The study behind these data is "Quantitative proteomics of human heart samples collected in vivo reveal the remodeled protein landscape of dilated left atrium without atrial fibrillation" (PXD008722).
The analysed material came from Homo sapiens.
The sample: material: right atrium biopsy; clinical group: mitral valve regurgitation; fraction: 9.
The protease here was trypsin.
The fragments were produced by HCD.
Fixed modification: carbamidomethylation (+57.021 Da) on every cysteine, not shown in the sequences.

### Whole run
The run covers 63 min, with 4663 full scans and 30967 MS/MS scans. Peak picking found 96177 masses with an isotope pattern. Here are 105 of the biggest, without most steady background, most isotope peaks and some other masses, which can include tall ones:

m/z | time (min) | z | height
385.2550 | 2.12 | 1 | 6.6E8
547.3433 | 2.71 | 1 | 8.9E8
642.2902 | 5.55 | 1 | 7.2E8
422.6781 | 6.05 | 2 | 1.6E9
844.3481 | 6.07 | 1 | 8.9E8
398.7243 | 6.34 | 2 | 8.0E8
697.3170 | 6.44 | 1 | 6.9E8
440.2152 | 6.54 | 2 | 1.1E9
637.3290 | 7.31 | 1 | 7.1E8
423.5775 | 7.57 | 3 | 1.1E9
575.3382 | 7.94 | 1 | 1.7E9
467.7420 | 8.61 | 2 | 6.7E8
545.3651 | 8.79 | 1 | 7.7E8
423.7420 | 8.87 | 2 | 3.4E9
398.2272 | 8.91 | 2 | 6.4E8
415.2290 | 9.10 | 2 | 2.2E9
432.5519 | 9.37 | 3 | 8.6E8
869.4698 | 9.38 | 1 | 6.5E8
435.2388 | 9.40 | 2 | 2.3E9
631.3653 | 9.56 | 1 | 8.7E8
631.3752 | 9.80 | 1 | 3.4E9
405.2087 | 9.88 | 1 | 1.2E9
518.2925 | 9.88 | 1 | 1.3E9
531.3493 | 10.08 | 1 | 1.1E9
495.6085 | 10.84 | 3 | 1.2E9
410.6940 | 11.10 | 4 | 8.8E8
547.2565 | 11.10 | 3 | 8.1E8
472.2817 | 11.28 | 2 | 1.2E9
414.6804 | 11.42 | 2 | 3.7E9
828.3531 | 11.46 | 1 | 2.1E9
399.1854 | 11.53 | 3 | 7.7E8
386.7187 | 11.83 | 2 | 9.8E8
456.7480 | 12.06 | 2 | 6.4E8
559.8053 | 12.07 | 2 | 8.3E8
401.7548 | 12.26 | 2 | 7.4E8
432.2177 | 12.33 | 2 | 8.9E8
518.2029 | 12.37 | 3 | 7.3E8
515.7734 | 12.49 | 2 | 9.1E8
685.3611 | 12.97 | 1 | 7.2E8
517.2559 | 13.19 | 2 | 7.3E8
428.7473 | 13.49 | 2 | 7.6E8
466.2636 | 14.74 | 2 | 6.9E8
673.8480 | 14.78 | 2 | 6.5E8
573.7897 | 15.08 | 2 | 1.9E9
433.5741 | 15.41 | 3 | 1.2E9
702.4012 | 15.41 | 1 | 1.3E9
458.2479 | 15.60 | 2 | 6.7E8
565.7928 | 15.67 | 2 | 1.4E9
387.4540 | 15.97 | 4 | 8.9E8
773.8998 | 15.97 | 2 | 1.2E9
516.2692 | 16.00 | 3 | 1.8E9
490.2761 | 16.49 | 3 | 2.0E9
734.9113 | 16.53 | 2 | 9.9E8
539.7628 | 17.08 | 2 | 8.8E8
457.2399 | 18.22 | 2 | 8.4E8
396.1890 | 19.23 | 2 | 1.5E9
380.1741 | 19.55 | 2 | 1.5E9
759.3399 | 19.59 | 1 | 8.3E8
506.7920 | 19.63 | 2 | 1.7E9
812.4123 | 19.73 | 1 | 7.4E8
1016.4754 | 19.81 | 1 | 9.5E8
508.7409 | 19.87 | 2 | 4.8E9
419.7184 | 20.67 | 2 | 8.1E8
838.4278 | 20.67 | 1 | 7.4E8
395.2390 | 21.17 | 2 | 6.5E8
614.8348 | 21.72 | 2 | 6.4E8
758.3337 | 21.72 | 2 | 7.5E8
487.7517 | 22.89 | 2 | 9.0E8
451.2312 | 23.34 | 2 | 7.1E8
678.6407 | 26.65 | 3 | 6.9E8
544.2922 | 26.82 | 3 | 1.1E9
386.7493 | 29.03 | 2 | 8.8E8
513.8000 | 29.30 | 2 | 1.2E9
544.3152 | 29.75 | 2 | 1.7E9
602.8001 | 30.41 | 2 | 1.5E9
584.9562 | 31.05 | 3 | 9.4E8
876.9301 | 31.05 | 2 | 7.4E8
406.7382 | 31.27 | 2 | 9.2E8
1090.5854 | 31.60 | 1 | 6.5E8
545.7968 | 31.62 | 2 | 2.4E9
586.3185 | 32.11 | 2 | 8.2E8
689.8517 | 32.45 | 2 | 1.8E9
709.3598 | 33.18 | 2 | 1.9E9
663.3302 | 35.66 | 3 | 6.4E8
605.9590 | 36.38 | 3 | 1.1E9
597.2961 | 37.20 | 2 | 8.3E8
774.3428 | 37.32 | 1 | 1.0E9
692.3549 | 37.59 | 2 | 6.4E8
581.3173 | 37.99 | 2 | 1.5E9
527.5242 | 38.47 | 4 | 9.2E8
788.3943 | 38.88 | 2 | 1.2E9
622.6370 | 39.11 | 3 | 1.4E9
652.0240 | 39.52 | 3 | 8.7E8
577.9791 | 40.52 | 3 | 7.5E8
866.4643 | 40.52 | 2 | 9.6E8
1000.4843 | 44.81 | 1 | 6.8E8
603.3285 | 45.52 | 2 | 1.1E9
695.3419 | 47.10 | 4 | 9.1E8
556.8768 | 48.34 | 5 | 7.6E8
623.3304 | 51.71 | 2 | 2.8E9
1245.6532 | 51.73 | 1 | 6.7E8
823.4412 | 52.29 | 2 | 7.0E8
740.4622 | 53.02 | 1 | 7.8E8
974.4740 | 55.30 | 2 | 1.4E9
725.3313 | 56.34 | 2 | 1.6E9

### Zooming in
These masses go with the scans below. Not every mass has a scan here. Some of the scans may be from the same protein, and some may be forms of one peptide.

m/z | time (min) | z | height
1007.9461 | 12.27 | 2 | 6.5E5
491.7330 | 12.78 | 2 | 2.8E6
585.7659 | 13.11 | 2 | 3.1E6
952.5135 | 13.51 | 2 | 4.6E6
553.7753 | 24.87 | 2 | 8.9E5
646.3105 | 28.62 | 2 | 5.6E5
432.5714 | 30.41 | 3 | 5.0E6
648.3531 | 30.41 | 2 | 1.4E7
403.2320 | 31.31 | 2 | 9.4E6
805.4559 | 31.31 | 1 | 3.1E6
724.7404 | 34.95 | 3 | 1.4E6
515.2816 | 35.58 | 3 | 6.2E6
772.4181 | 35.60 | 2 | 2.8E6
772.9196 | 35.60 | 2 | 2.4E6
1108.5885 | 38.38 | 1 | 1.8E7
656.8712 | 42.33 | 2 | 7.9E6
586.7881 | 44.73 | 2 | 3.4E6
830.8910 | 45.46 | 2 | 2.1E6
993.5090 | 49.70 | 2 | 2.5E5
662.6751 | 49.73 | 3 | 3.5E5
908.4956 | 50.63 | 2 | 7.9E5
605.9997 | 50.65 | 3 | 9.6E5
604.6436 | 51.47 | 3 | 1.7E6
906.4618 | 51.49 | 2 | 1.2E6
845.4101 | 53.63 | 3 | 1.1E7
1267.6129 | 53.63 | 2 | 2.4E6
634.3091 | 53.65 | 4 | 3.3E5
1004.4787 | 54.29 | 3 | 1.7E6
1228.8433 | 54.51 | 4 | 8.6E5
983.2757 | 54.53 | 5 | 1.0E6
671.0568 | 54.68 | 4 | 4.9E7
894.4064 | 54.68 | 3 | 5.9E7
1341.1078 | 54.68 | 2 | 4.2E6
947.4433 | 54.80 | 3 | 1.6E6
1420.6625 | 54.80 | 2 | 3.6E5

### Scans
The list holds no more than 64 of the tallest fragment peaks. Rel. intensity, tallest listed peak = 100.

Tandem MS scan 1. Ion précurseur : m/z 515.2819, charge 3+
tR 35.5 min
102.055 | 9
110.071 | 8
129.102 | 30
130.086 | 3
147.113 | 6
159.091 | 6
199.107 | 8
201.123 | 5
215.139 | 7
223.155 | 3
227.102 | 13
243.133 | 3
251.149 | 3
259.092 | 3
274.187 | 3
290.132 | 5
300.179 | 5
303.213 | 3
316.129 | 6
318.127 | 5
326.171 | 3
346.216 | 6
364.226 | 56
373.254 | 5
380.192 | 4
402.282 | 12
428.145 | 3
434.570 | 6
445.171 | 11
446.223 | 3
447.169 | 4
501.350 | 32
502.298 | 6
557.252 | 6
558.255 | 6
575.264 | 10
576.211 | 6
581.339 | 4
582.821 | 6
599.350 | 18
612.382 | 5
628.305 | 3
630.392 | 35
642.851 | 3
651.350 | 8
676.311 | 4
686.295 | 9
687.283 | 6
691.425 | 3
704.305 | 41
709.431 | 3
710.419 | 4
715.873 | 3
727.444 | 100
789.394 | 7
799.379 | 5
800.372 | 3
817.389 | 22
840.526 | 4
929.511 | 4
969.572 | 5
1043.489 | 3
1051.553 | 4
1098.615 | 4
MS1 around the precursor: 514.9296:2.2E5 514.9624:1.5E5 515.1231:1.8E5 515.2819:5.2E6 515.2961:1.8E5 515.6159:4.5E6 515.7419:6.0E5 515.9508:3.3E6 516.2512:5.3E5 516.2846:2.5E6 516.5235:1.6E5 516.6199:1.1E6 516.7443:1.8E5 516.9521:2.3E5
Rank 1: KMWEELPEVVRK (99%)
Peaks accounted for: immonium E 102.06; y1-H2O 129.10; y1-NH3 130.09; y1 147.11; immonium W 159.09; int. PE-CO 199.11; int. EL-CO 215.14; int. PE 227.10; int. EL 243.13; int. EE 259.09; int. MW-CO 290.13; y2 303.21; int. WE 316.13; int. MW 318.13; int. PEV 326.17; y6^2 364.23; y3 402.28; int. WEE 445.17; b3 446.22; int. MWE 447.17; y4 501.35; b4-H2O 557.25; int. WEEL 558.26; b4 575.26; int. MWEE 576.21; int. PEVVR 581.34; y5-H2O 612.38; y5 630.39; y10^2 642.85; a5 676.31; b5-H2O 686.30; b5-NH3 687.28; b5 704.31; y6-H2O 709.43; y6-NH3 710.42; y6 727.44; a6 789.39; b6-H2O 799.38; b6 817.39; y7 840.53; y8 969.57; b8 1043.49; y9 1098.62

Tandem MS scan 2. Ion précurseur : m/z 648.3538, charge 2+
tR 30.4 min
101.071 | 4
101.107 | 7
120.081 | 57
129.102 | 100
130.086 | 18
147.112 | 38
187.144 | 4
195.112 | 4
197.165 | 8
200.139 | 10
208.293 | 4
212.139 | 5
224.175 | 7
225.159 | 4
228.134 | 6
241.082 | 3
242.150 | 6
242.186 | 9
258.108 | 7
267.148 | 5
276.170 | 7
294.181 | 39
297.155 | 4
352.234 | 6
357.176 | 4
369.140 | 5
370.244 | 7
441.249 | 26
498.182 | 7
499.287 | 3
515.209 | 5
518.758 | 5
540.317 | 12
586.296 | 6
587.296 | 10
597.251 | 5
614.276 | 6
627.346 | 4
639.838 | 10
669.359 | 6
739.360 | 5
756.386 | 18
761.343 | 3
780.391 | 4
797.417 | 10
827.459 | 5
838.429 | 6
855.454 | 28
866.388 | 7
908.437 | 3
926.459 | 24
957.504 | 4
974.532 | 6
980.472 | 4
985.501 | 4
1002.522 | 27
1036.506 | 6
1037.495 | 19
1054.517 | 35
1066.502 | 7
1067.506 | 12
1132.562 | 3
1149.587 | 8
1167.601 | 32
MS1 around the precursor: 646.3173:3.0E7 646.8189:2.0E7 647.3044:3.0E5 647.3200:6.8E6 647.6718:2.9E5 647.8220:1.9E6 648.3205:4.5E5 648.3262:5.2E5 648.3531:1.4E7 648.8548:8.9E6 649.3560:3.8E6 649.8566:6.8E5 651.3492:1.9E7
Rank 1: KLQEQEVFFK (99%)
Peaks accounted for: immonium Q 101.07; a1 101.11; immonium F 120.08; y1-H2O 129.10; y1-NH3 130.09; y1 147.11; b2-H2O 224.18; b2-NH3 225.16; int. LQ 242.15; b2 242.19; int. QE 258.11; y2-H2O 276.17; y2 294.18; b3-H2O 352.23; int. QEV 357.18; b3 370.24; y3 441.25; b4 499.29; int. QEQE 515.21; y8-H2O^2 518.76; y4 540.32; b5 627.35; precursor-NH3^2 639.84; y5 669.36; b6-NH3 739.36; b6 756.39; y6-NH3 780.39; y6 797.42; a7 827.46; b7-NH3 838.43; b7 855.45; y7 926.46; a8 974.53; b8-NH3 985.50; b8 1002.52; y8-H2O 1036.51; y8-NH3 1037.50; y8 1054.52; b9-NH3 1132.56; b9 1149.59; y9 1167.60

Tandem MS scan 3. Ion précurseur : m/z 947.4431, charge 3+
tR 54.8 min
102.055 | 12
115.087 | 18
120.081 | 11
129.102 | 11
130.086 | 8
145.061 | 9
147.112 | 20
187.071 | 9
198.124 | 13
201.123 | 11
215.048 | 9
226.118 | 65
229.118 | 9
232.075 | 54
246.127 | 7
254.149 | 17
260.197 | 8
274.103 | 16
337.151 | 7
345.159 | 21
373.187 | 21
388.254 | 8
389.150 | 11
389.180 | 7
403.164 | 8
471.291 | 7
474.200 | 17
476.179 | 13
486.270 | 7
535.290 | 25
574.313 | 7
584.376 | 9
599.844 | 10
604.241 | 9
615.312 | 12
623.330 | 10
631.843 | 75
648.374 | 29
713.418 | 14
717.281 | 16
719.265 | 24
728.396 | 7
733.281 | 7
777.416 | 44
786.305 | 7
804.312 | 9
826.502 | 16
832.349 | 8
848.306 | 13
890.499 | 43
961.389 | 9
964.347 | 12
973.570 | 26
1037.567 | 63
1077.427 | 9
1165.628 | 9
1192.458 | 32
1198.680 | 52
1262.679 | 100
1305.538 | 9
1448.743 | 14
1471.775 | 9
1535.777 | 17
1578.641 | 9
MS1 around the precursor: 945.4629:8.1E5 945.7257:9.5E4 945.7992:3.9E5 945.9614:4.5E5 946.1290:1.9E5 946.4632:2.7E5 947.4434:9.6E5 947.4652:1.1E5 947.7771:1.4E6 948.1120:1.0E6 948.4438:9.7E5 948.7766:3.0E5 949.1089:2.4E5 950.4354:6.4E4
Rank 1: ACIEN(+0.98)GASCIDISGEPQFLELM(+15.99)QLK (95%)
Peaks accounted for: immonium E 102.06; immonium F 120.08; y1-H2O 129.10; y1-NH3 130.09; int. SG 145.06; y1 147.11; int. GE 187.07; int. PQ-CO 198.12; int. IS 201.12; int. PQ 226.12; int. ID 229.12; b2 232.08; y2 260.20; int. SGE 274.10; b3 345.16; int. PQF 373.19; y3 388.25; int. CID 389.15; int. CIE 403.16; y4-CH4SO 471.29; b4 474.20; int. SCID 476.18; int. PQFL 486.27; y4 535.29; y9-H2O^2 574.31; y5-CH4SO 584.38; y10-CH4SO^2 599.84; int. PQFLE 615.31; y10-NH3^2 623.33; y10^2 631.84; y5 648.37; y6-CH4SO 713.42; b7 717.28; int. PQFLEL 728.40; y6 777.42; b8-H2O 786.31; b8 804.31; y7-CH4SO 826.50; y7 890.50; b9 964.35; y8-CH4SO 973.57; y8 1037.57; b10 1077.43; y9 1165.63; b11 1192.46; y10-CH4SO 1198.68; y10 1262.68; b12 1305.54; y12 1448.74; y13-CH4SO 1471.78; y13 1535.78; b15 1578.64

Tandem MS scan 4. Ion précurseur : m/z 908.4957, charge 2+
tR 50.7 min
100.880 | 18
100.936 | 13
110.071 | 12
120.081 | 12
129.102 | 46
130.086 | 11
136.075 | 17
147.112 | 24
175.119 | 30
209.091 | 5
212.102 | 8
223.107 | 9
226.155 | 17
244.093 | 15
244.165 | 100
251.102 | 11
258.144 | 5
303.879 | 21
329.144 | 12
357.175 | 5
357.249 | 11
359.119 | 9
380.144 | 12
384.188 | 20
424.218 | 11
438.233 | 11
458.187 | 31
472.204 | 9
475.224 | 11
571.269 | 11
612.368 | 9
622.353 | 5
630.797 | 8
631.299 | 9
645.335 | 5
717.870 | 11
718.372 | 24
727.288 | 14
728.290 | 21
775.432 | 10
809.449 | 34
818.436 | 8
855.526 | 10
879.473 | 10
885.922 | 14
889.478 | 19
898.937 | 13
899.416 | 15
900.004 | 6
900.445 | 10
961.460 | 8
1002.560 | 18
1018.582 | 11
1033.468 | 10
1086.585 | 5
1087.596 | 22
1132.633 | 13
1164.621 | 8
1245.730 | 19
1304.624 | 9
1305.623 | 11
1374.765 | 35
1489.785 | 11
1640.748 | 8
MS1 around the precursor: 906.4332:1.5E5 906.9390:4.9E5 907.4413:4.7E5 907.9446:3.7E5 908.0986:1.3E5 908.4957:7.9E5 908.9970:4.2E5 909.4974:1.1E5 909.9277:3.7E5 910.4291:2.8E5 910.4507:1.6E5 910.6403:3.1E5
Rank 1: VDNEILNYKDLAALPK (99%)
Peaks accounted for: y1-H2O 129.10; y1-NH3 130.09; immonium Y 136.08; y1 147.11; y2-H2O 226.16; y2 244.17; b3 329.14; int. NEI 357.18; y3 357.25; int. DNE 359.12; b4 458.19; int. DNEI 472.20; b5 571.27; y8 855.53; b8 961.46; y9 1018.58; y10 1132.63

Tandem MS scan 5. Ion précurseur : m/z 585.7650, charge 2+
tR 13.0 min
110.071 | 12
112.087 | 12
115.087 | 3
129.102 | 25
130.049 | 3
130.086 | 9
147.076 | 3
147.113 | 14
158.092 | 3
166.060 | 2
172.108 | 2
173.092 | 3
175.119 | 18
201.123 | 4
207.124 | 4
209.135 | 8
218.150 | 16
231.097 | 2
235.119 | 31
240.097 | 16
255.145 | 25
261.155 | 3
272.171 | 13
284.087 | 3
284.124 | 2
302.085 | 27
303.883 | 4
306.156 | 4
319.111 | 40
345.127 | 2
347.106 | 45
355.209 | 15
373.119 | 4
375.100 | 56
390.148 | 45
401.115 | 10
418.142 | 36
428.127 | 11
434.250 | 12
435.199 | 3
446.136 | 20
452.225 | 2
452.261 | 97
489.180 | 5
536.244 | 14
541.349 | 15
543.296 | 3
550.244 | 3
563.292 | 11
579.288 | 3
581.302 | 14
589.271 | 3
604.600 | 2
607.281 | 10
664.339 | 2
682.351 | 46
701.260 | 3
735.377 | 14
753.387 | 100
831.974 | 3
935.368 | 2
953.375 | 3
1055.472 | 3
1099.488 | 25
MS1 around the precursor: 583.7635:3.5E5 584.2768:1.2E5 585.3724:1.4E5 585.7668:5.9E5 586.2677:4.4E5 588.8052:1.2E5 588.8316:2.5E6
Rank 1: no reliable match

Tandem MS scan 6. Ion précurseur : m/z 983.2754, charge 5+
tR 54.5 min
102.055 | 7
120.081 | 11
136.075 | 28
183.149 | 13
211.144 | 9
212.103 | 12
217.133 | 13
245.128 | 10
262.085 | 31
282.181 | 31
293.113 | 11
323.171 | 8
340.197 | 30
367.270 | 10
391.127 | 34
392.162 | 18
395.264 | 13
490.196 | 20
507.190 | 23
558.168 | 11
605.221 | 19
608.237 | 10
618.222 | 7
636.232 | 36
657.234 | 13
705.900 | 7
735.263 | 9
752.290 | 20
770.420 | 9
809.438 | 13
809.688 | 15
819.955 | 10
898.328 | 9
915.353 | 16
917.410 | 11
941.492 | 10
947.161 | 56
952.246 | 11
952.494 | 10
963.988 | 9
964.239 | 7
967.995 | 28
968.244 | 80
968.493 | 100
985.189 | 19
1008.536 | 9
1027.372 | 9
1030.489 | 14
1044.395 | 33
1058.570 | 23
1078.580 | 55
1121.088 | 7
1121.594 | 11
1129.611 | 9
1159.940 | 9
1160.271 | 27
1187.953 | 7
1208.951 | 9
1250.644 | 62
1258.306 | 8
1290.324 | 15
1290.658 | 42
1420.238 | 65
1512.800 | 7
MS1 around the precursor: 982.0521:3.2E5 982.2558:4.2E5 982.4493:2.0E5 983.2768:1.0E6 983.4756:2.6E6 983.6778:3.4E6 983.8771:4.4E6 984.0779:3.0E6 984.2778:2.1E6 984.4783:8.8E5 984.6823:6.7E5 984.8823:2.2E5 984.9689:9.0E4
Rank 1: M(+15.99)NEVDFYEPFM(+15.99)DEPIAIPNKPYTEEELVEFVKEHQRPTLR (90%)
Peaks accounted for: immonium E 102.06; immonium F 120.08; immonium Y 136.08; int. PI-CO 183.15; int. PI 211.14; int. PN 212.10; int. PF-CO 217.13; int. PF 245.13; b2 262.09; int. PIA 282.18; int. YE 293.11; int. PNK 340.20; b3 391.13; int. PFM(+15.99) 392.16; int. PIAI 395.26; b4 490.20; int. PFM(+15.99)D 507.19; b5 605.22; int. PFM(+15.99)DE 636.23; y11^2 705.90; b6-NH3 735.26; b6 752.29; y12^2 770.42; y13^2 819.96; b7-NH3 898.33; b7 915.35; y23^3 947.16; y25^3 1008.54; b8-NH3 1027.37; b8 1044.40; y27^3 1078.58; y28^3 1121.59; y29^3 1159.94; y29^3 13C 1160.27; y30^3 1208.95; y20^2 1250.64; y32^3 1290.32; y32^3 13C 1290.66; y23^2 1420.24

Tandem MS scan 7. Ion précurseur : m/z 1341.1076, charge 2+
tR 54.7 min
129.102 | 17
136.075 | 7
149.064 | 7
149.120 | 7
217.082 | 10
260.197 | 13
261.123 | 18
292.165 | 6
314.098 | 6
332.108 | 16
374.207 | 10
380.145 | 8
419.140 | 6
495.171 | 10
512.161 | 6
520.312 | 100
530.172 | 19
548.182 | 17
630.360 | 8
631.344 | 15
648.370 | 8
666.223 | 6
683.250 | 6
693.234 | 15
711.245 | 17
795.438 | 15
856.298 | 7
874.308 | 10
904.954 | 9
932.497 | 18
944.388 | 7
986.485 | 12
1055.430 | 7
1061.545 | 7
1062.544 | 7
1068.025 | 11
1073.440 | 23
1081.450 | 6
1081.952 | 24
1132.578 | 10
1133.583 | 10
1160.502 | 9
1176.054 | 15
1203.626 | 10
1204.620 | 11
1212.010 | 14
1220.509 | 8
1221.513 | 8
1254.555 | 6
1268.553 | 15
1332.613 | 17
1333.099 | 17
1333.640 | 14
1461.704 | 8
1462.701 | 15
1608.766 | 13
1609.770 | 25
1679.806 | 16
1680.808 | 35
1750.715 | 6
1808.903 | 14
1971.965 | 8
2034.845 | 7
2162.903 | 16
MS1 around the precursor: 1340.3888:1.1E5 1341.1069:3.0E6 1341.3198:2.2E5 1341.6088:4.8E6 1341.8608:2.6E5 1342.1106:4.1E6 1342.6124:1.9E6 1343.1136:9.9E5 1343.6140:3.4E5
Rank 1: SEDSEYYKAFEEAAEHFQPYIK (99%)
Peaks accounted for: y1-H2O 129.10; immonium Y 136.08; b2 217.08; y2 260.20; int. PY 261.12; int. YK 292.17; b3-H2O 314.10; b3 332.11; int. PYI 374.21; int. SEY 380.15; b4 419.14; int. DSEY 495.17; y4 520.31; b5-H2O 530.17; b5 548.18; y5-NH3 631.34; y5 648.37; a6 683.25; b6-H2O 693.23; b6 711.25; y6 795.44; b7-H2O 856.30; b7 874.31; y7 932.50; b9-H2O 1055.43; y8 1061.55; y8 13C 1062.54; b9 1073.44; b18^2 1081.45; y9 1132.58; y9 13C 1133.58; b10 1220.51; b10 13C 1221.51; y12 1461.70; y12 13C 1462.70; y13 1608.77; y13 13C 1609.77; y14 1679.81

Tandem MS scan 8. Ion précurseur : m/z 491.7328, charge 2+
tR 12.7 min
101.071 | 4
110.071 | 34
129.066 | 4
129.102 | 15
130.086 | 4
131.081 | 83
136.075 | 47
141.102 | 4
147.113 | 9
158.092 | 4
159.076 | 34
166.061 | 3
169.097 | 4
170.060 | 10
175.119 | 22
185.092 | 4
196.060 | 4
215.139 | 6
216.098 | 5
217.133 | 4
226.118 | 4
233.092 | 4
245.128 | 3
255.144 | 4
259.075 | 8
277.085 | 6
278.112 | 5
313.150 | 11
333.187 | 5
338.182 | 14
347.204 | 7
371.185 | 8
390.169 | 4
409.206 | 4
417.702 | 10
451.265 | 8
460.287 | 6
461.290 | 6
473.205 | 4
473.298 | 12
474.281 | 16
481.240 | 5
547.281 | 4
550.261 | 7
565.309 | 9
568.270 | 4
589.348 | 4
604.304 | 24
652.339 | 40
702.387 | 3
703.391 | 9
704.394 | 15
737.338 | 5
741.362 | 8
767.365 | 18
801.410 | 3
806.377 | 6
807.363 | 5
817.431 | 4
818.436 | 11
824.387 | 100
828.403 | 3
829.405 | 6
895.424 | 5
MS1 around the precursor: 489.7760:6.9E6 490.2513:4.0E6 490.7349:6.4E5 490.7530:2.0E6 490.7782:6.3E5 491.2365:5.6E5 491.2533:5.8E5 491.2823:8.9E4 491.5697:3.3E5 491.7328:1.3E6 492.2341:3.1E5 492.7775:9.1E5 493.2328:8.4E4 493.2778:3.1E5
Rank 1: SAGDSNIYR (99%)
Peaks accounted for: int. AG-CO 101.07; int. AG 129.07; a2 131.08; immonium Y 136.08; y1-NH3 158.09; b2 159.08; y1 175.12; b3 216.10; y2 338.18; y3 451.27; y4 565.31; y5 652.34; y6 767.37; y7-H2O 806.38; y7-NH3 807.36; y7 824.39; y8 895.42

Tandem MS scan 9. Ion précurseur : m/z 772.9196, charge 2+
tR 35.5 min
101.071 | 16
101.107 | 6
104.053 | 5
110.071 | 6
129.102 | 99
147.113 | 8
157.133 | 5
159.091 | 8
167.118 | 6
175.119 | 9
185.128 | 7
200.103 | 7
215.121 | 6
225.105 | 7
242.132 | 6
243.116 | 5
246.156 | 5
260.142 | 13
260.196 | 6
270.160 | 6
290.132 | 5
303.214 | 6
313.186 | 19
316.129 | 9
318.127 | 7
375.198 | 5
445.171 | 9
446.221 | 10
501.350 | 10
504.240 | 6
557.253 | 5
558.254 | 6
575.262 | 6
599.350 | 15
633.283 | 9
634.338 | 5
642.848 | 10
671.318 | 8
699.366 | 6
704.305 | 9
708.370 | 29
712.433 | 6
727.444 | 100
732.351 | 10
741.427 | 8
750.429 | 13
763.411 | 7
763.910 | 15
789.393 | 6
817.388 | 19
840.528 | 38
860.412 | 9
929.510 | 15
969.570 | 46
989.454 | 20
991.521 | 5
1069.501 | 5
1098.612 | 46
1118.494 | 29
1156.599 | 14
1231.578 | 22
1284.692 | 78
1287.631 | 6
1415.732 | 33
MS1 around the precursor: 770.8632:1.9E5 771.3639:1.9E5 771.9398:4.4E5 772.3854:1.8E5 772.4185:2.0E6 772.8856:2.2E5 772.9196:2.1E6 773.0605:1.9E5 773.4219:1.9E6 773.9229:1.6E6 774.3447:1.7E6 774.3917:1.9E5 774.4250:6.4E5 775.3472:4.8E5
Rank 1: KMWEELPEVVRK at M+1 (99%)
Peaks accounted for: a1 101.11; immonium M 104.05; y1-H2O 129.10; y1 147.11; immonium W 159.09; b2-H2O 242.13; b2-NH3 243.12; b2 260.14; int. MW-CO 290.13; y2 303.21; int. WE 316.13; int. MW 318.13; int. WEE 445.17; b3 446.22; y4 501.35; b4-H2O 557.25; int. WEEL 558.25; b4 575.26; y10-NH3^2 634.34; y10^2 642.85; b11^2 699.37; b5 704.31; y11^2 708.37; y6 727.44; precursor-H2O^2 763.41; precursor-NH3^2 763.91; a6 789.39; b6 817.39; y7 840.53; y8 969.57; y9 1098.61; y10 1284.69; y11 1415.73

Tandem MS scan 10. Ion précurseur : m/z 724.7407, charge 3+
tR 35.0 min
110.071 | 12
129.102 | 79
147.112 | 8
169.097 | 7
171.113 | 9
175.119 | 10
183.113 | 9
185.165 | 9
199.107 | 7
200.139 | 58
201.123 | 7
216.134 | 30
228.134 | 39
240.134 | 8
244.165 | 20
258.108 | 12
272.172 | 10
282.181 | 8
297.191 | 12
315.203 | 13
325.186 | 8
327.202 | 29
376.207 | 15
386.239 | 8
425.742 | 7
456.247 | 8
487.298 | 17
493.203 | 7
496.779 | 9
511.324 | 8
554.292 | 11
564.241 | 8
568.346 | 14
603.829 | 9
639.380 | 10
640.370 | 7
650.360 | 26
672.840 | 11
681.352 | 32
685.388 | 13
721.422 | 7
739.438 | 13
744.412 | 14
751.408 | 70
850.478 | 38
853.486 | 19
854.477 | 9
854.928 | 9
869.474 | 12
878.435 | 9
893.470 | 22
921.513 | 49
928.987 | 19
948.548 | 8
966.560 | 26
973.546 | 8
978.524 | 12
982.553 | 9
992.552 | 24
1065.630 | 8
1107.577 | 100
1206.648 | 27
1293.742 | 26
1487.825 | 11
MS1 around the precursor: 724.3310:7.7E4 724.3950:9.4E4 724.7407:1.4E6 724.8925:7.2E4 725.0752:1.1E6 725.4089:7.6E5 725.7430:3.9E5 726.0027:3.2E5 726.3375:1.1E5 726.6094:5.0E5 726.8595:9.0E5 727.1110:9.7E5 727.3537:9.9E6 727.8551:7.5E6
Rank 1: NLVEKTPALVN(+0.98)AAVTYSKPR (99%)
Peaks accounted for: int. PA 169.10; int. AV 171.11; y1 175.12; int. VT-H2O 183.11; int. TP 199.11; a2 200.14; int. VT 201.12; int. SK 216.13; b2 228.13; int. N(+0.98)AA 258.11; y2 272.17; int. PAL 282.18; b3 327.20; y6^2 376.21; y7^2 425.74; b4 456.25; y4 487.30; y9^2 496.78; y10^2 554.29; y11^2 603.83; y5 650.36; b6 685.39; y14^2 744.41; y6 751.41; y7 850.48; y8 921.51; b9-H2O 948.55; b9 966.56; y9 992.55; b10 1065.63; y10 1107.58; y11 1206.65; y14 1487.83

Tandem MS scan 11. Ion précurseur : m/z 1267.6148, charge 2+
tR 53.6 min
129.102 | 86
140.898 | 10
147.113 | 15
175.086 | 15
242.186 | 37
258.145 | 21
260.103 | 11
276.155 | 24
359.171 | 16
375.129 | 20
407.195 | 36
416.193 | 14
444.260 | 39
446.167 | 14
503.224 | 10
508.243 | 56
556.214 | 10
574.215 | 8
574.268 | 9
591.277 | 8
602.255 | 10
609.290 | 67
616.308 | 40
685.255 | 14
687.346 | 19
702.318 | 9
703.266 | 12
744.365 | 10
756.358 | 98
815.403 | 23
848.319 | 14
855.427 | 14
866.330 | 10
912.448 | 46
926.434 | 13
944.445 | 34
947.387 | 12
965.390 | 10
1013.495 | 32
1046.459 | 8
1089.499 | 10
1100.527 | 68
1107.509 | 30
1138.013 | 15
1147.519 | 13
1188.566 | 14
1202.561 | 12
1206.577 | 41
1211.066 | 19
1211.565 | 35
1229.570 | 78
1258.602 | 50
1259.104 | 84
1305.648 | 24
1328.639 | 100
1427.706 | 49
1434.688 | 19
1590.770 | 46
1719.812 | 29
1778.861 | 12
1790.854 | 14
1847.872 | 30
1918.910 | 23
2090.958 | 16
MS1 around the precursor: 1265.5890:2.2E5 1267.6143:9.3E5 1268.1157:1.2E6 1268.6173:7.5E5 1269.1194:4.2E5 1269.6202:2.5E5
Rank 1: IKW(+15.99)GDAGAEYVVESTGVFTTMEK (90%)
Peaks accounted for: y1-H2O 129.10; y1 147.11; b2 242.19; y2-H2O 258.15; int. W(+15.99)G 260.10; y2 276.16; int. W(+15.99)GD 375.13; y3 407.20; b3 444.26; int. W(+15.99)GDA 446.17; int. KW(+15.99)GD 503.22; y4 508.24; y5-H2O 591.28; y5 609.29; b5 616.31; b6 687.35; b7 744.37; y6 756.36; b8 815.40; y7 855.43; y8 912.45; b9-H2O 926.43; b9 944.45; y9 1013.50; b10-H2O 1089.50; y10 1100.53; b10 1107.51; y21-H2O^2 1138.01; b11-H2O 1188.57; y22-NH3^2 1202.56; b11 1206.58; y22^2 1211.07; y11-H2O 1211.57; y11 1229.57; precursor-H2O^2 1258.60; precursor-NH3^2 1259.10; b12 1305.65; y12 1328.64; y13 1427.71; b13 1434.69; y14 1590.77; y15 1719.81; b17 1778.86; y16 1790.85; y17 1847.87; y18 1918.91; y20 2090.96

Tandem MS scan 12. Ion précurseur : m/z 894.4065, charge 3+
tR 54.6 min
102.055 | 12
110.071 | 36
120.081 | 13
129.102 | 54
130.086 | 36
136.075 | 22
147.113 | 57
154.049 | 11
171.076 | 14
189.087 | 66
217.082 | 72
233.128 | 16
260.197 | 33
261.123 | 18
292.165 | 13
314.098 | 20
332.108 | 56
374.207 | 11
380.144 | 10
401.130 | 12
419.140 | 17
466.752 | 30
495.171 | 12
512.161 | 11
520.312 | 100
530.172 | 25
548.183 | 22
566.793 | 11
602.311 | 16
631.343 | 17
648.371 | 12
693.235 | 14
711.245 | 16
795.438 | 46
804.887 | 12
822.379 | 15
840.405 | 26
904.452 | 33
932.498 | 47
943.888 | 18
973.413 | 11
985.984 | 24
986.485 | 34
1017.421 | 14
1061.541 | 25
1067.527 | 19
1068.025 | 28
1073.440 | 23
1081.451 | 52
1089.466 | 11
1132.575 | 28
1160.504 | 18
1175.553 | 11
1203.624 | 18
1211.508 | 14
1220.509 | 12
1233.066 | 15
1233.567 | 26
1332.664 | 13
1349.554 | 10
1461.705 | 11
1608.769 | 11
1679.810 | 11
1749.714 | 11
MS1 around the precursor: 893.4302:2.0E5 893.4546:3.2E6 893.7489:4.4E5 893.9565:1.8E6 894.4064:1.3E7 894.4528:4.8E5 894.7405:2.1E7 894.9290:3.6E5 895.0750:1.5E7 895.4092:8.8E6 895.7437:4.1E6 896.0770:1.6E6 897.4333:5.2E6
The same neutral mass as scan 7, at another charge and at about the same time. The peaks in common include that scan's y5, y6, y7, y8, y9, y12, y13 and y14.
Rank 1: SEDSEYYKAFEEAAEHFQPYIK (99%)
Peaks accounted for: immonium E 102.06; immonium H 110.07; immonium F 120.08; y1-H2O 129.10; y1-NH3 130.09; immonium Y 136.08; y1 147.11; a2 189.09; b2 217.08; int. PY-CO 233.13; y2 260.20; int. PY 261.12; int. YK 292.17; b3-H2O 314.10; b3 332.11; int. PYI 374.21; int. SEY 380.14; b4-H2O 401.13; b4 419.14; y7^2 466.75; int. DSEY 495.17; y4 520.31; b5-H2O 530.17; b5 548.18; y9^2 566.79; y10^2 602.31; y5-NH3 631.34; y5 648.37; b6-H2O 693.24; b6 711.25; y6 795.44; y13^2 804.89; y20^3 822.38; y14^2 840.41; y15^2 904.45; y7 932.50; b16^2 943.89; y16^2 985.98; y16^2 13C 986.49; b17^2 1017.42; y8 1061.54; b9 1073.44; b18^2 1081.45; y9 1132.58; y19^2 1175.55; y10 1203.62; b20^2 1211.51; b10 1220.51; y20^2 1233.07; y20^2 13C 1233.57; y11 1332.66; b11 1349.55; y12 1461.71; y13 1608.77; y14 1679.81; b15 1749.71

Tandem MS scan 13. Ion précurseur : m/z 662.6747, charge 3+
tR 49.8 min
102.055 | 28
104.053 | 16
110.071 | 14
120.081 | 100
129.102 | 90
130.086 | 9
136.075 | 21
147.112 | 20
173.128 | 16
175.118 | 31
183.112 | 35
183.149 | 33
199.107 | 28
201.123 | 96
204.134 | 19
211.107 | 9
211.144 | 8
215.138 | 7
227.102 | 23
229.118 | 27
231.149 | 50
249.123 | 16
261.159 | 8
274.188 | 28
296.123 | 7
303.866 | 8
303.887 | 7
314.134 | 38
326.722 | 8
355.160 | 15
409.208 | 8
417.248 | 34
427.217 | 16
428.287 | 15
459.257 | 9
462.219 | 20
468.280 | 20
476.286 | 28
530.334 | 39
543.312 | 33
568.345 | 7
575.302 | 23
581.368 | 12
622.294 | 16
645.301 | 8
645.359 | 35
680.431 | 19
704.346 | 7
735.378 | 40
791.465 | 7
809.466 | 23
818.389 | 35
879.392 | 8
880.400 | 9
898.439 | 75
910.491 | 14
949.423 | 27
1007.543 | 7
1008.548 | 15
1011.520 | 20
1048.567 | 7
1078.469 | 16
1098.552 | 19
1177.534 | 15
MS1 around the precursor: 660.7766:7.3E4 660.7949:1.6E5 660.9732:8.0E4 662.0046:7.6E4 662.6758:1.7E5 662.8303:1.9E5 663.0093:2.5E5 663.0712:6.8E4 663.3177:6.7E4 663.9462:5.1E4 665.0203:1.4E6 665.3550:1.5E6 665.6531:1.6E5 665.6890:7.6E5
Rank 1: EVPIKEIVEMNEIEEGK (99%)
Peaks accounted for: a1 102.06; immonium M 104.05; y1-H2O 129.10; y1-NH3 130.09; y1 147.11; a2 201.12; y2 204.13; b2-H2O 211.11; b2 229.12; y4 462.22; int. PIKE 468.28; y5 575.30; int. PIKEI 581.37; int. PIKEIV 680.43; y6 704.35; b7-H2O 791.47; b7 809.47; y7 818.39; y8 949.42; y9 1078.47; y10 1177.53

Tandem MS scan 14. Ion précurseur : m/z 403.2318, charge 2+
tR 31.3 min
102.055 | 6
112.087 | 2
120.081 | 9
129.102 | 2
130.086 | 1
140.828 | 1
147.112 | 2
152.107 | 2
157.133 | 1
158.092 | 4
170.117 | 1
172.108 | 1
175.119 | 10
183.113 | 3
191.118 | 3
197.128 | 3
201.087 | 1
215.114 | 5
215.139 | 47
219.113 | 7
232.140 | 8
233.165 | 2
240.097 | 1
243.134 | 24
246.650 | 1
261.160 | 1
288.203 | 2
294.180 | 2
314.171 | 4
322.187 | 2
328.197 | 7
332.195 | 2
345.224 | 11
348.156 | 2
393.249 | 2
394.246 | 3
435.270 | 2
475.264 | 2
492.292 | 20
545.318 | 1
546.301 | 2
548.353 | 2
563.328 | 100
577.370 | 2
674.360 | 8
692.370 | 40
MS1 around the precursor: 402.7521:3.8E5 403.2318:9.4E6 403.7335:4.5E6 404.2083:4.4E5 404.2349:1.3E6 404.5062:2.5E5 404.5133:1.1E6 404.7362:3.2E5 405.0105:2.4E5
Rank 1: LEAFLGR (99%)
Peaks accounted for: immonium E 102.06; immonium R-NH3 112.09; immonium F 120.08; y1-NH3 158.09; y1 175.12; int. AF-CO 191.12; int. EA 201.09; y2-NH3 215.11; a2 215.14; int. AF 219.11; y2 232.14; int. FL-CO 233.17; b2 243.13; y4^2 246.65; int. FL 261.16; b3 314.17; y3-NH3 328.20; int. AFL 332.20; y3 345.22; int. EAF 348.16; y4-NH3 475.26; y4 492.29; y5-NH3 546.30; y5 563.33; y6-H2O 674.36; y6 692.37

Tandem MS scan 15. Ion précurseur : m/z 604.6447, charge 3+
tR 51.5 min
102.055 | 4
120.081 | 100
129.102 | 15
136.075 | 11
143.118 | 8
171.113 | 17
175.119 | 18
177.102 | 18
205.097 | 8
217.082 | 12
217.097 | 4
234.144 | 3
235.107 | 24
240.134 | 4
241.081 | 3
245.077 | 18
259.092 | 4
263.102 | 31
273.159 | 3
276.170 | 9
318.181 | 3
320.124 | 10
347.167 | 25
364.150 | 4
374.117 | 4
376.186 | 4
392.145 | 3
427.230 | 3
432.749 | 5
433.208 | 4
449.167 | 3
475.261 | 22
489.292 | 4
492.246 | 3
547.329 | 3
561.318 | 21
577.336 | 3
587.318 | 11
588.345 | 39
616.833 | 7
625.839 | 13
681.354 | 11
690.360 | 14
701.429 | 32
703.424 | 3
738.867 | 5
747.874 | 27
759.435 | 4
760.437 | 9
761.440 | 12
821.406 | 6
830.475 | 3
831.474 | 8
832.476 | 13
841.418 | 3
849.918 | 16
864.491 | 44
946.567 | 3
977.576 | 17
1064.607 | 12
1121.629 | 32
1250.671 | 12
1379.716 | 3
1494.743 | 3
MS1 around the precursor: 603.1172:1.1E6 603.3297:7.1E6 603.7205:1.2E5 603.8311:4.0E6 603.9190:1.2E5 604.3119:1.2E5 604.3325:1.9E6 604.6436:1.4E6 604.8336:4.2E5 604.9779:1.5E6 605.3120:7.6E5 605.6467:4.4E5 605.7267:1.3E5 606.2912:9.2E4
Rank 1: LGFDEEGSLYILKGDR (99%)
Peaks accounted for: immonium E 102.06; immonium F 120.08; immonium Y 136.08; a2 143.12; b2 171.11; y1 175.12; int. GF-CO 177.10; int. GF 205.10; int. DE-CO 217.08; int. FD-CO 235.11; int. EE-H2O 241.08; int. DE 245.08; int. EE 259.09; int. FD 263.10; b3 318.18; int. GFD 320.12; y3 347.17; int. DEE 374.12; int. FDE 392.15; y7^2 432.75; b4 433.21; int. GFDE 449.17; y4 475.26; y8^2 489.29; y10^2 561.32; y5 588.35; y11-H2O^2 616.83; y11^2 625.84; y12-H2O^2 681.35; y12^2 690.36; y6 701.43; y13-H2O^2 738.87; y13^2 747.87; y14^2 821.41; y15^2 849.92; y7 864.49; y8 977.58; y9 1064.61; y10 1121.63; y11 1250.67; y12 1379.72; y13 1494.74

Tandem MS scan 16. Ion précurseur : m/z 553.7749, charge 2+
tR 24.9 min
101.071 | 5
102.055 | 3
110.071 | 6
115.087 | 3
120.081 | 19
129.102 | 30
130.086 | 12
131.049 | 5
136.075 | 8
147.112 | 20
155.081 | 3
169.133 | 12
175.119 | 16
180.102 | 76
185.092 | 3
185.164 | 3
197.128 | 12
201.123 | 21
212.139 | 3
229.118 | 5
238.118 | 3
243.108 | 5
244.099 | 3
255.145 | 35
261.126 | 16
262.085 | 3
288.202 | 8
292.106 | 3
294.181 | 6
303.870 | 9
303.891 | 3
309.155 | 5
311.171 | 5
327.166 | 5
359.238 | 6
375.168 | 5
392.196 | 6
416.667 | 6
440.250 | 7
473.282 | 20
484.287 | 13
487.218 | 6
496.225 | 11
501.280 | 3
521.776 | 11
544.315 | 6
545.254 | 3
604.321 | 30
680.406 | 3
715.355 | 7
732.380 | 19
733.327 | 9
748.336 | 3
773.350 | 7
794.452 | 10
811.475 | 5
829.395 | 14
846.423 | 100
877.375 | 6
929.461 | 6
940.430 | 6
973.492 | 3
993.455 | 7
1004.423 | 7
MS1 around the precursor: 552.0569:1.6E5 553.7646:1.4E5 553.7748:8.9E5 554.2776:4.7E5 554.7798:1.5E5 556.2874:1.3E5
Rank 1: LM(+15.99)NQMNARL (99%)
Peaks accounted for: immonium Q 101.07; b2-CH4SO 197.13; b2 261.13; y2 288.20; b3-CH4SO 311.17; y3 359.24; b3 375.17; y4 473.28; precursor-CH4SO^2 521.78; y5 604.32; y6-NH3 715.36; y6 732.38; y7-NH3 829.40; y7 846.42; y8-CH4SO 929.46; y8 993.46

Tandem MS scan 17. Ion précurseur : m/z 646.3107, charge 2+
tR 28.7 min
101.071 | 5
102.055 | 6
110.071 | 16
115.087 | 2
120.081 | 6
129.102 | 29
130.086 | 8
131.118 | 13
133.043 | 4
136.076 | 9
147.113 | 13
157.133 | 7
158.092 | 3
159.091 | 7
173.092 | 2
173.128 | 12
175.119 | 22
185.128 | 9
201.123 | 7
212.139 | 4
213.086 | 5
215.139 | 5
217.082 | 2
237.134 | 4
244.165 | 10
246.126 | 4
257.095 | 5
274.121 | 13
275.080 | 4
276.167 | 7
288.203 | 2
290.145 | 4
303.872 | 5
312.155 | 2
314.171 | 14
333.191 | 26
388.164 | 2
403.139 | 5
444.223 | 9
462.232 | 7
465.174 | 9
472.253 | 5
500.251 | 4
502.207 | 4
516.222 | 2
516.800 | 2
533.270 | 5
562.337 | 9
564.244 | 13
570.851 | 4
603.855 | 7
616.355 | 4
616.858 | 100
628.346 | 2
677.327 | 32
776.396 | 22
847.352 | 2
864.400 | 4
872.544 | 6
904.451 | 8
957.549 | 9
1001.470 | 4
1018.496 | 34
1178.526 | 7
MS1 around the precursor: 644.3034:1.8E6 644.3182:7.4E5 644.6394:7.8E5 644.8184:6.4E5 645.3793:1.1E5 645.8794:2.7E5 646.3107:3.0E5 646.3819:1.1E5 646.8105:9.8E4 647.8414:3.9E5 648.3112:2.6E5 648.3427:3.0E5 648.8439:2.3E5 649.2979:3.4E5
Rank 1: no peptide assigned

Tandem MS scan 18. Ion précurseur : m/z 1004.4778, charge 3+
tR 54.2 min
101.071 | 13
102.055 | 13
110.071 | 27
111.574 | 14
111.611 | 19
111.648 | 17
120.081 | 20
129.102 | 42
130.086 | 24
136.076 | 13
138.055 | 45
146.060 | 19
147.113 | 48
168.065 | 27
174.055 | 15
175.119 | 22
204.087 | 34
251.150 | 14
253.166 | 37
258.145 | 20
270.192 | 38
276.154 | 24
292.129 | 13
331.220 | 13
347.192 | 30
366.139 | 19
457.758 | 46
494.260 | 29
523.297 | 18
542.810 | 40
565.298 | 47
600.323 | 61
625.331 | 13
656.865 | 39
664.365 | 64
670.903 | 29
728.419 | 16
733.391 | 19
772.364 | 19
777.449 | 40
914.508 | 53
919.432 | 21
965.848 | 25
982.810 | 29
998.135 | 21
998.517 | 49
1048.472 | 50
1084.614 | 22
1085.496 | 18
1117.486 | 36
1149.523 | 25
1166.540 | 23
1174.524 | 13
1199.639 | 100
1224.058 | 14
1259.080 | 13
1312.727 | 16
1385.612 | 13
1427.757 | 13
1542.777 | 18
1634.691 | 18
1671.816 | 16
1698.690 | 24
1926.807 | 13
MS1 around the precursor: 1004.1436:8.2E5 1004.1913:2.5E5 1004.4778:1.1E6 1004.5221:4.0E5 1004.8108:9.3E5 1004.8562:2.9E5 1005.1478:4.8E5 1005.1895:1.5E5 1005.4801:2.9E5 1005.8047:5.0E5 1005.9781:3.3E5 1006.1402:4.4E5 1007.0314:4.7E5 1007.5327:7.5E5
Rank 1: LRPEEMFETWEDDLNGIHIVAFAEK with a sodium ion in place of a proton (+21.982 Da) (unlocalised) (40%)
Peaks accounted for: immonium E 102.06; immonium H 110.07; immonium F 120.08; y1-H2O 129.10; y1-NH3 130.09; y1 147.11; b3-H2O^2 175.12; b2-NH3 253.17; y2-H2O 258.15; b2 270.19; y2 276.15; y3 347.19; y8^2 457.76; y4 494.26; y10^2 542.81; y5 565.30; b5 625.33; y6 664.37; y7 777.45; y8 914.51; y10 1084.61; b19^2 1174.52; b20^2 1224.06

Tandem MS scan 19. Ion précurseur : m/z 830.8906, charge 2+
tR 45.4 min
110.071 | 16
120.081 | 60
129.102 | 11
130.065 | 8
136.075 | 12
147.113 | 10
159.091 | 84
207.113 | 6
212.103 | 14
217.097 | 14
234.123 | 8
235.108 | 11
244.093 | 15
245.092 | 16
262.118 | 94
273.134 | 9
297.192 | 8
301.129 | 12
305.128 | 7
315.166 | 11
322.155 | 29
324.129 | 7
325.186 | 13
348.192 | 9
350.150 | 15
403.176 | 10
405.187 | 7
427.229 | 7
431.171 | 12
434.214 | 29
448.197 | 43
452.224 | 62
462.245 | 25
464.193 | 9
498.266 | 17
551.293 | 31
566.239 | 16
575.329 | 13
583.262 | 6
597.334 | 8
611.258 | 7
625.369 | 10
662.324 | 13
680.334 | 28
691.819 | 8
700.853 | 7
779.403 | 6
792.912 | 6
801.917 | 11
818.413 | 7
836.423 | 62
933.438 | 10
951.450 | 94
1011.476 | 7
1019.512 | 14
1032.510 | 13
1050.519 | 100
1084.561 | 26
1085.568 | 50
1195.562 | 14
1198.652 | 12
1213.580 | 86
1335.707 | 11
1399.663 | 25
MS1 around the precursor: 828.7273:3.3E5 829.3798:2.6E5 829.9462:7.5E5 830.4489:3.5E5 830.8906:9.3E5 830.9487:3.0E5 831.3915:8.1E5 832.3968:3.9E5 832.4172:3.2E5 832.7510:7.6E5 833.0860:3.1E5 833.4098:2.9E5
Rank 1: FNWYVDGVEVHN(-17.03)AK (75%)
Peaks accounted for: immonium H 110.07; immonium F 120.08; y1-H2O 129.10; immonium Y 136.08; y1 147.11; immonium W 159.09; a2 234.12; b2-NH3 245.09; b2 262.12; int. NW-CO 273.13; int. NW 301.13; y3 315.17; int. WY-CO 322.16; int. WY 350.15; int. VHN(-17.03)A 405.19; b3-NH3 431.17; y4-H2O 434.21; b3 448.20; y4 452.22; int. NWY 464.19; y5 551.29; a4 583.26; b4 611.26; y6-H2O 662.32; y6 680.33; y12-NH3^2 691.82; y7 779.40; y8-H2O 818.41; y8 836.42; y9-H2O 933.44; y9 951.45; y10-H2O 1032.51; y10 1050.52; y11-H2O 1195.56; y11 1213.58; y12 1399.66

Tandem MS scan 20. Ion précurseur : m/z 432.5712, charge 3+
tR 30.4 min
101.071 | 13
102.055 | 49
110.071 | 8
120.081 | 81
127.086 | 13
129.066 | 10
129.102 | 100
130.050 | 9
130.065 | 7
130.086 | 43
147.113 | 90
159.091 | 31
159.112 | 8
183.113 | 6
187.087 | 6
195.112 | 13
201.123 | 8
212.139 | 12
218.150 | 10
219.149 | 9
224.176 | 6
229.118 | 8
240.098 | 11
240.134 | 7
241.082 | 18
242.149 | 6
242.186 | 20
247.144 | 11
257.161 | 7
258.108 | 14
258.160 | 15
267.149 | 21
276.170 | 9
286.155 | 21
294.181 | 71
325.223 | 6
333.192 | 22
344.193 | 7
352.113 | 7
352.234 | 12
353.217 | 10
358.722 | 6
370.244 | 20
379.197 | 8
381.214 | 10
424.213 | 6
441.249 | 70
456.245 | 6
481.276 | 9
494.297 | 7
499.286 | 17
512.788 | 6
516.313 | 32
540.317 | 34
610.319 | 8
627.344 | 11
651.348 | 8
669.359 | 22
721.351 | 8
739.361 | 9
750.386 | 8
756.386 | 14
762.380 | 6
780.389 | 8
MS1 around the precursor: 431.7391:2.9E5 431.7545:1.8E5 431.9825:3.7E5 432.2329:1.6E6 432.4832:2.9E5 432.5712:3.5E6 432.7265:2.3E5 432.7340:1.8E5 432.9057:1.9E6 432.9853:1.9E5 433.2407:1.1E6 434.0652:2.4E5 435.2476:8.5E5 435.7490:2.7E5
The same neutral mass as scan 2, in a different charge state and at about the same time. The peaks in common include that scan's b4, b5, b6, y1, y2, y3, y4 and y5.
Rank 1: KLQEQEVFFK (99%)
Peaks accounted for: immonium Q 101.07; immonium E 102.06; immonium F 120.08; y1-H2O 129.10; y1-NH3 130.09; y1 147.11; int. EV-CO 201.12; int. VF-CO 219.15; b2-H2O 224.18; int. EV 229.12; int. QE-H2O 240.10; int. LQ 242.15; b2 242.19; int. VF 247.14; int. QE 258.11; y2-H2O 276.17; y2 294.18; b3-H2O 352.23; b3-NH3 353.22; b3 370.24; y3 441.25; b4-H2O 481.28; b4 499.29; y4 540.32; b5-NH3 610.32; b5 627.34; y5-H2O 651.35; y5 669.36; b6-NH3 739.36; b6 756.39; y6-NH3 780.39

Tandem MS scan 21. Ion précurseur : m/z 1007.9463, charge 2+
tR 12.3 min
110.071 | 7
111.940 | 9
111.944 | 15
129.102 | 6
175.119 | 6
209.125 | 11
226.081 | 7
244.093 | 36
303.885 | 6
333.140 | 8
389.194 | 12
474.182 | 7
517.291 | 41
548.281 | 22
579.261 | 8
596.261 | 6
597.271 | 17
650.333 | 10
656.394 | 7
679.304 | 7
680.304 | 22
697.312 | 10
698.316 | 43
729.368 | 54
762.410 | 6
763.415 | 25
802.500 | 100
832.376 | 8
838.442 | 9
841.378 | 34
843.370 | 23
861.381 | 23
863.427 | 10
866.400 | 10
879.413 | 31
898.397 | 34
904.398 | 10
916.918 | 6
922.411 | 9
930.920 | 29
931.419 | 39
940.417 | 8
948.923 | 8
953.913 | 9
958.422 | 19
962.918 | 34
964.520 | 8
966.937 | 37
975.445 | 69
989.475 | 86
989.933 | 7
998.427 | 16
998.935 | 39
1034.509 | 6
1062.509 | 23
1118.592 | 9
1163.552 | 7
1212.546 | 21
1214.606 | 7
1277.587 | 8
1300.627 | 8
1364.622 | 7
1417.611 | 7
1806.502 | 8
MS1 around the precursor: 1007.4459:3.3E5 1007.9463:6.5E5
Rank 1: MTRKPDSM(+15.99)VTNSSTENEA at M+1 (98%)
Peaks accounted for: y3 333.14; b3 389.19; int. TENE 474.18; b4 517.29; b6 729.37; b15-H2O^2 832.38; b15^2 841.38; b16^2 898.40; b17-H2O^2 953.91; b17^2 962.92; precursor-CH4SO^2 975.45; precursor-H2O^2 998.43; precursor-NH3^2 998.94; a9 1034.51; b9 1062.51; b10 1163.55; b11 1277.59; b12-CH4SO 1300.63; b12 1364.62

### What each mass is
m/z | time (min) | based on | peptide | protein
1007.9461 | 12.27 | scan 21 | MTRKPDSM(+15.99)VTNSSTENEA at M+1 | DYNC1LI2
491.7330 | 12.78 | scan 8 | SAGDSNIYR | a variant or close relative of ABLIM3
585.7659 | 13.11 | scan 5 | no label | -
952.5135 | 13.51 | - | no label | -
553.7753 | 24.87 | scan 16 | LM(+15.99)NQMNARL | HSDL2
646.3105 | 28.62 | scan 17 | no label | -
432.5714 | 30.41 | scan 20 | KLQEQEVFFK | SLK
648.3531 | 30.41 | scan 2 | KLQEQEVFFK | SLK
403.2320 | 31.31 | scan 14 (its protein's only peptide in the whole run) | LEAFLGR | SENP8 (rests on one peptide)
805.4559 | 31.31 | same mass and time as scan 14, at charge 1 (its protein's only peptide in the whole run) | LEAFLGR | SENP8 (rests on one peptide)
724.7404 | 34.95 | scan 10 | NLVEKTPALVN(+0.98)AAVTYSKPR | ATP5MG
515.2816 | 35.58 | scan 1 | KMWEELPEVVRK | BDH1
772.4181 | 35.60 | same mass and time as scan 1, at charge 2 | KMWEELPEVVRK | BDH1
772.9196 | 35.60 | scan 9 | KMWEELPEVVRK at M+1 | BDH1
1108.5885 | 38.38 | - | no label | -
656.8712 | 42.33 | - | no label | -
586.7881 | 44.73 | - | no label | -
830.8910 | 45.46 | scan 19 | FNWYVDGVEVHN(-17.03)AK (uncertain) | Immunoglobulin gamma-1 heavy chain (P0DOX5) (or a close relative), if the peptide is right
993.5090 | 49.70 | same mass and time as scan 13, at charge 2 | EVPIKEIVEMNEIEEGK | SLK
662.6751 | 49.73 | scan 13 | EVPIKEIVEMNEIEEGK | SLK
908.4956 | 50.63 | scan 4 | VDNEILNYKDLAALPK | ABLIM3
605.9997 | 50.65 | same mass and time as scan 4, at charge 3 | VDNEILNYKDLAALPK | ABLIM3
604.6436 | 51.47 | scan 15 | LGFDEEGSLYILKGDR | CASQ2
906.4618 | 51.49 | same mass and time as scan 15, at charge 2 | LGFDEEGSLYILKGDR | CASQ2
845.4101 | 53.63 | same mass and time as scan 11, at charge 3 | IKW(+15.99)GDAGAEYVVESTGVFTTMEK | GAPDH
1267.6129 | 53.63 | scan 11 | IKW(+15.99)GDAGAEYVVESTGVFTTMEK | GAPDH
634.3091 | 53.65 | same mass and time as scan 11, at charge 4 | IKW(+15.99)GDAGAEYVVESTGVFTTMEK | GAPDH
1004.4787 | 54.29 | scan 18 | LRPEEMFETWEDDLNGIHIVAFAEK plus a sodium ion in place of a proton (+21.982 Da), site not determined (only a guess) | CASQ2, if the peptide is right
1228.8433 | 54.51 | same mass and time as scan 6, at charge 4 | M(+15.99)NEVDFYEPFM(+15.99)DEPIAIPNKPYTEEELVEFVKEHQRPTLR | CASQ2
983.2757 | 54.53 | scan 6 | M(+15.99)NEVDFYEPFM(+15.99)DEPIAIPNKPYTEEELVEFVKEHQRPTLR | CASQ2
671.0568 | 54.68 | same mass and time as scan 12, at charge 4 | SEDSEYYKAFEEAAEHFQPYIK | CASQ2
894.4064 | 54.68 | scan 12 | SEDSEYYKAFEEAAEHFQPYIK | CASQ2
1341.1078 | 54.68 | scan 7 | SEDSEYYKAFEEAAEHFQPYIK | CASQ2
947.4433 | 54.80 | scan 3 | ACIEN(+0.98)GASCIDISGEPQFLELM(+15.99)QLK | SCCPDH
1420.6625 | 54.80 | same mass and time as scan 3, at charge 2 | ACIEN(+0.98)GASCIDISGEPQFLELM(+15.99)QLK | SCCPDH

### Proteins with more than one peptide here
- Scans 2, 13 and 20: 2 peptides of STE20-like serine/threonine-protein kinase (SLK, Q9H2G2). These scans cover residues 599-615 and 1196-1205 of its 1235 residues.
- Scans 4 and 8: 2 peptides of Actin-binding LIM protein 3 (ABLIM3, O94929) or of its close relatives.
- Scans 6, 7, 12 and 15: 3 peptides of Calsequestrin-2 (CASQ2, O14958). These scans cover residues 106-121, 173-194 and 211-250 of its 399 residues. Scan 18 may belong here too.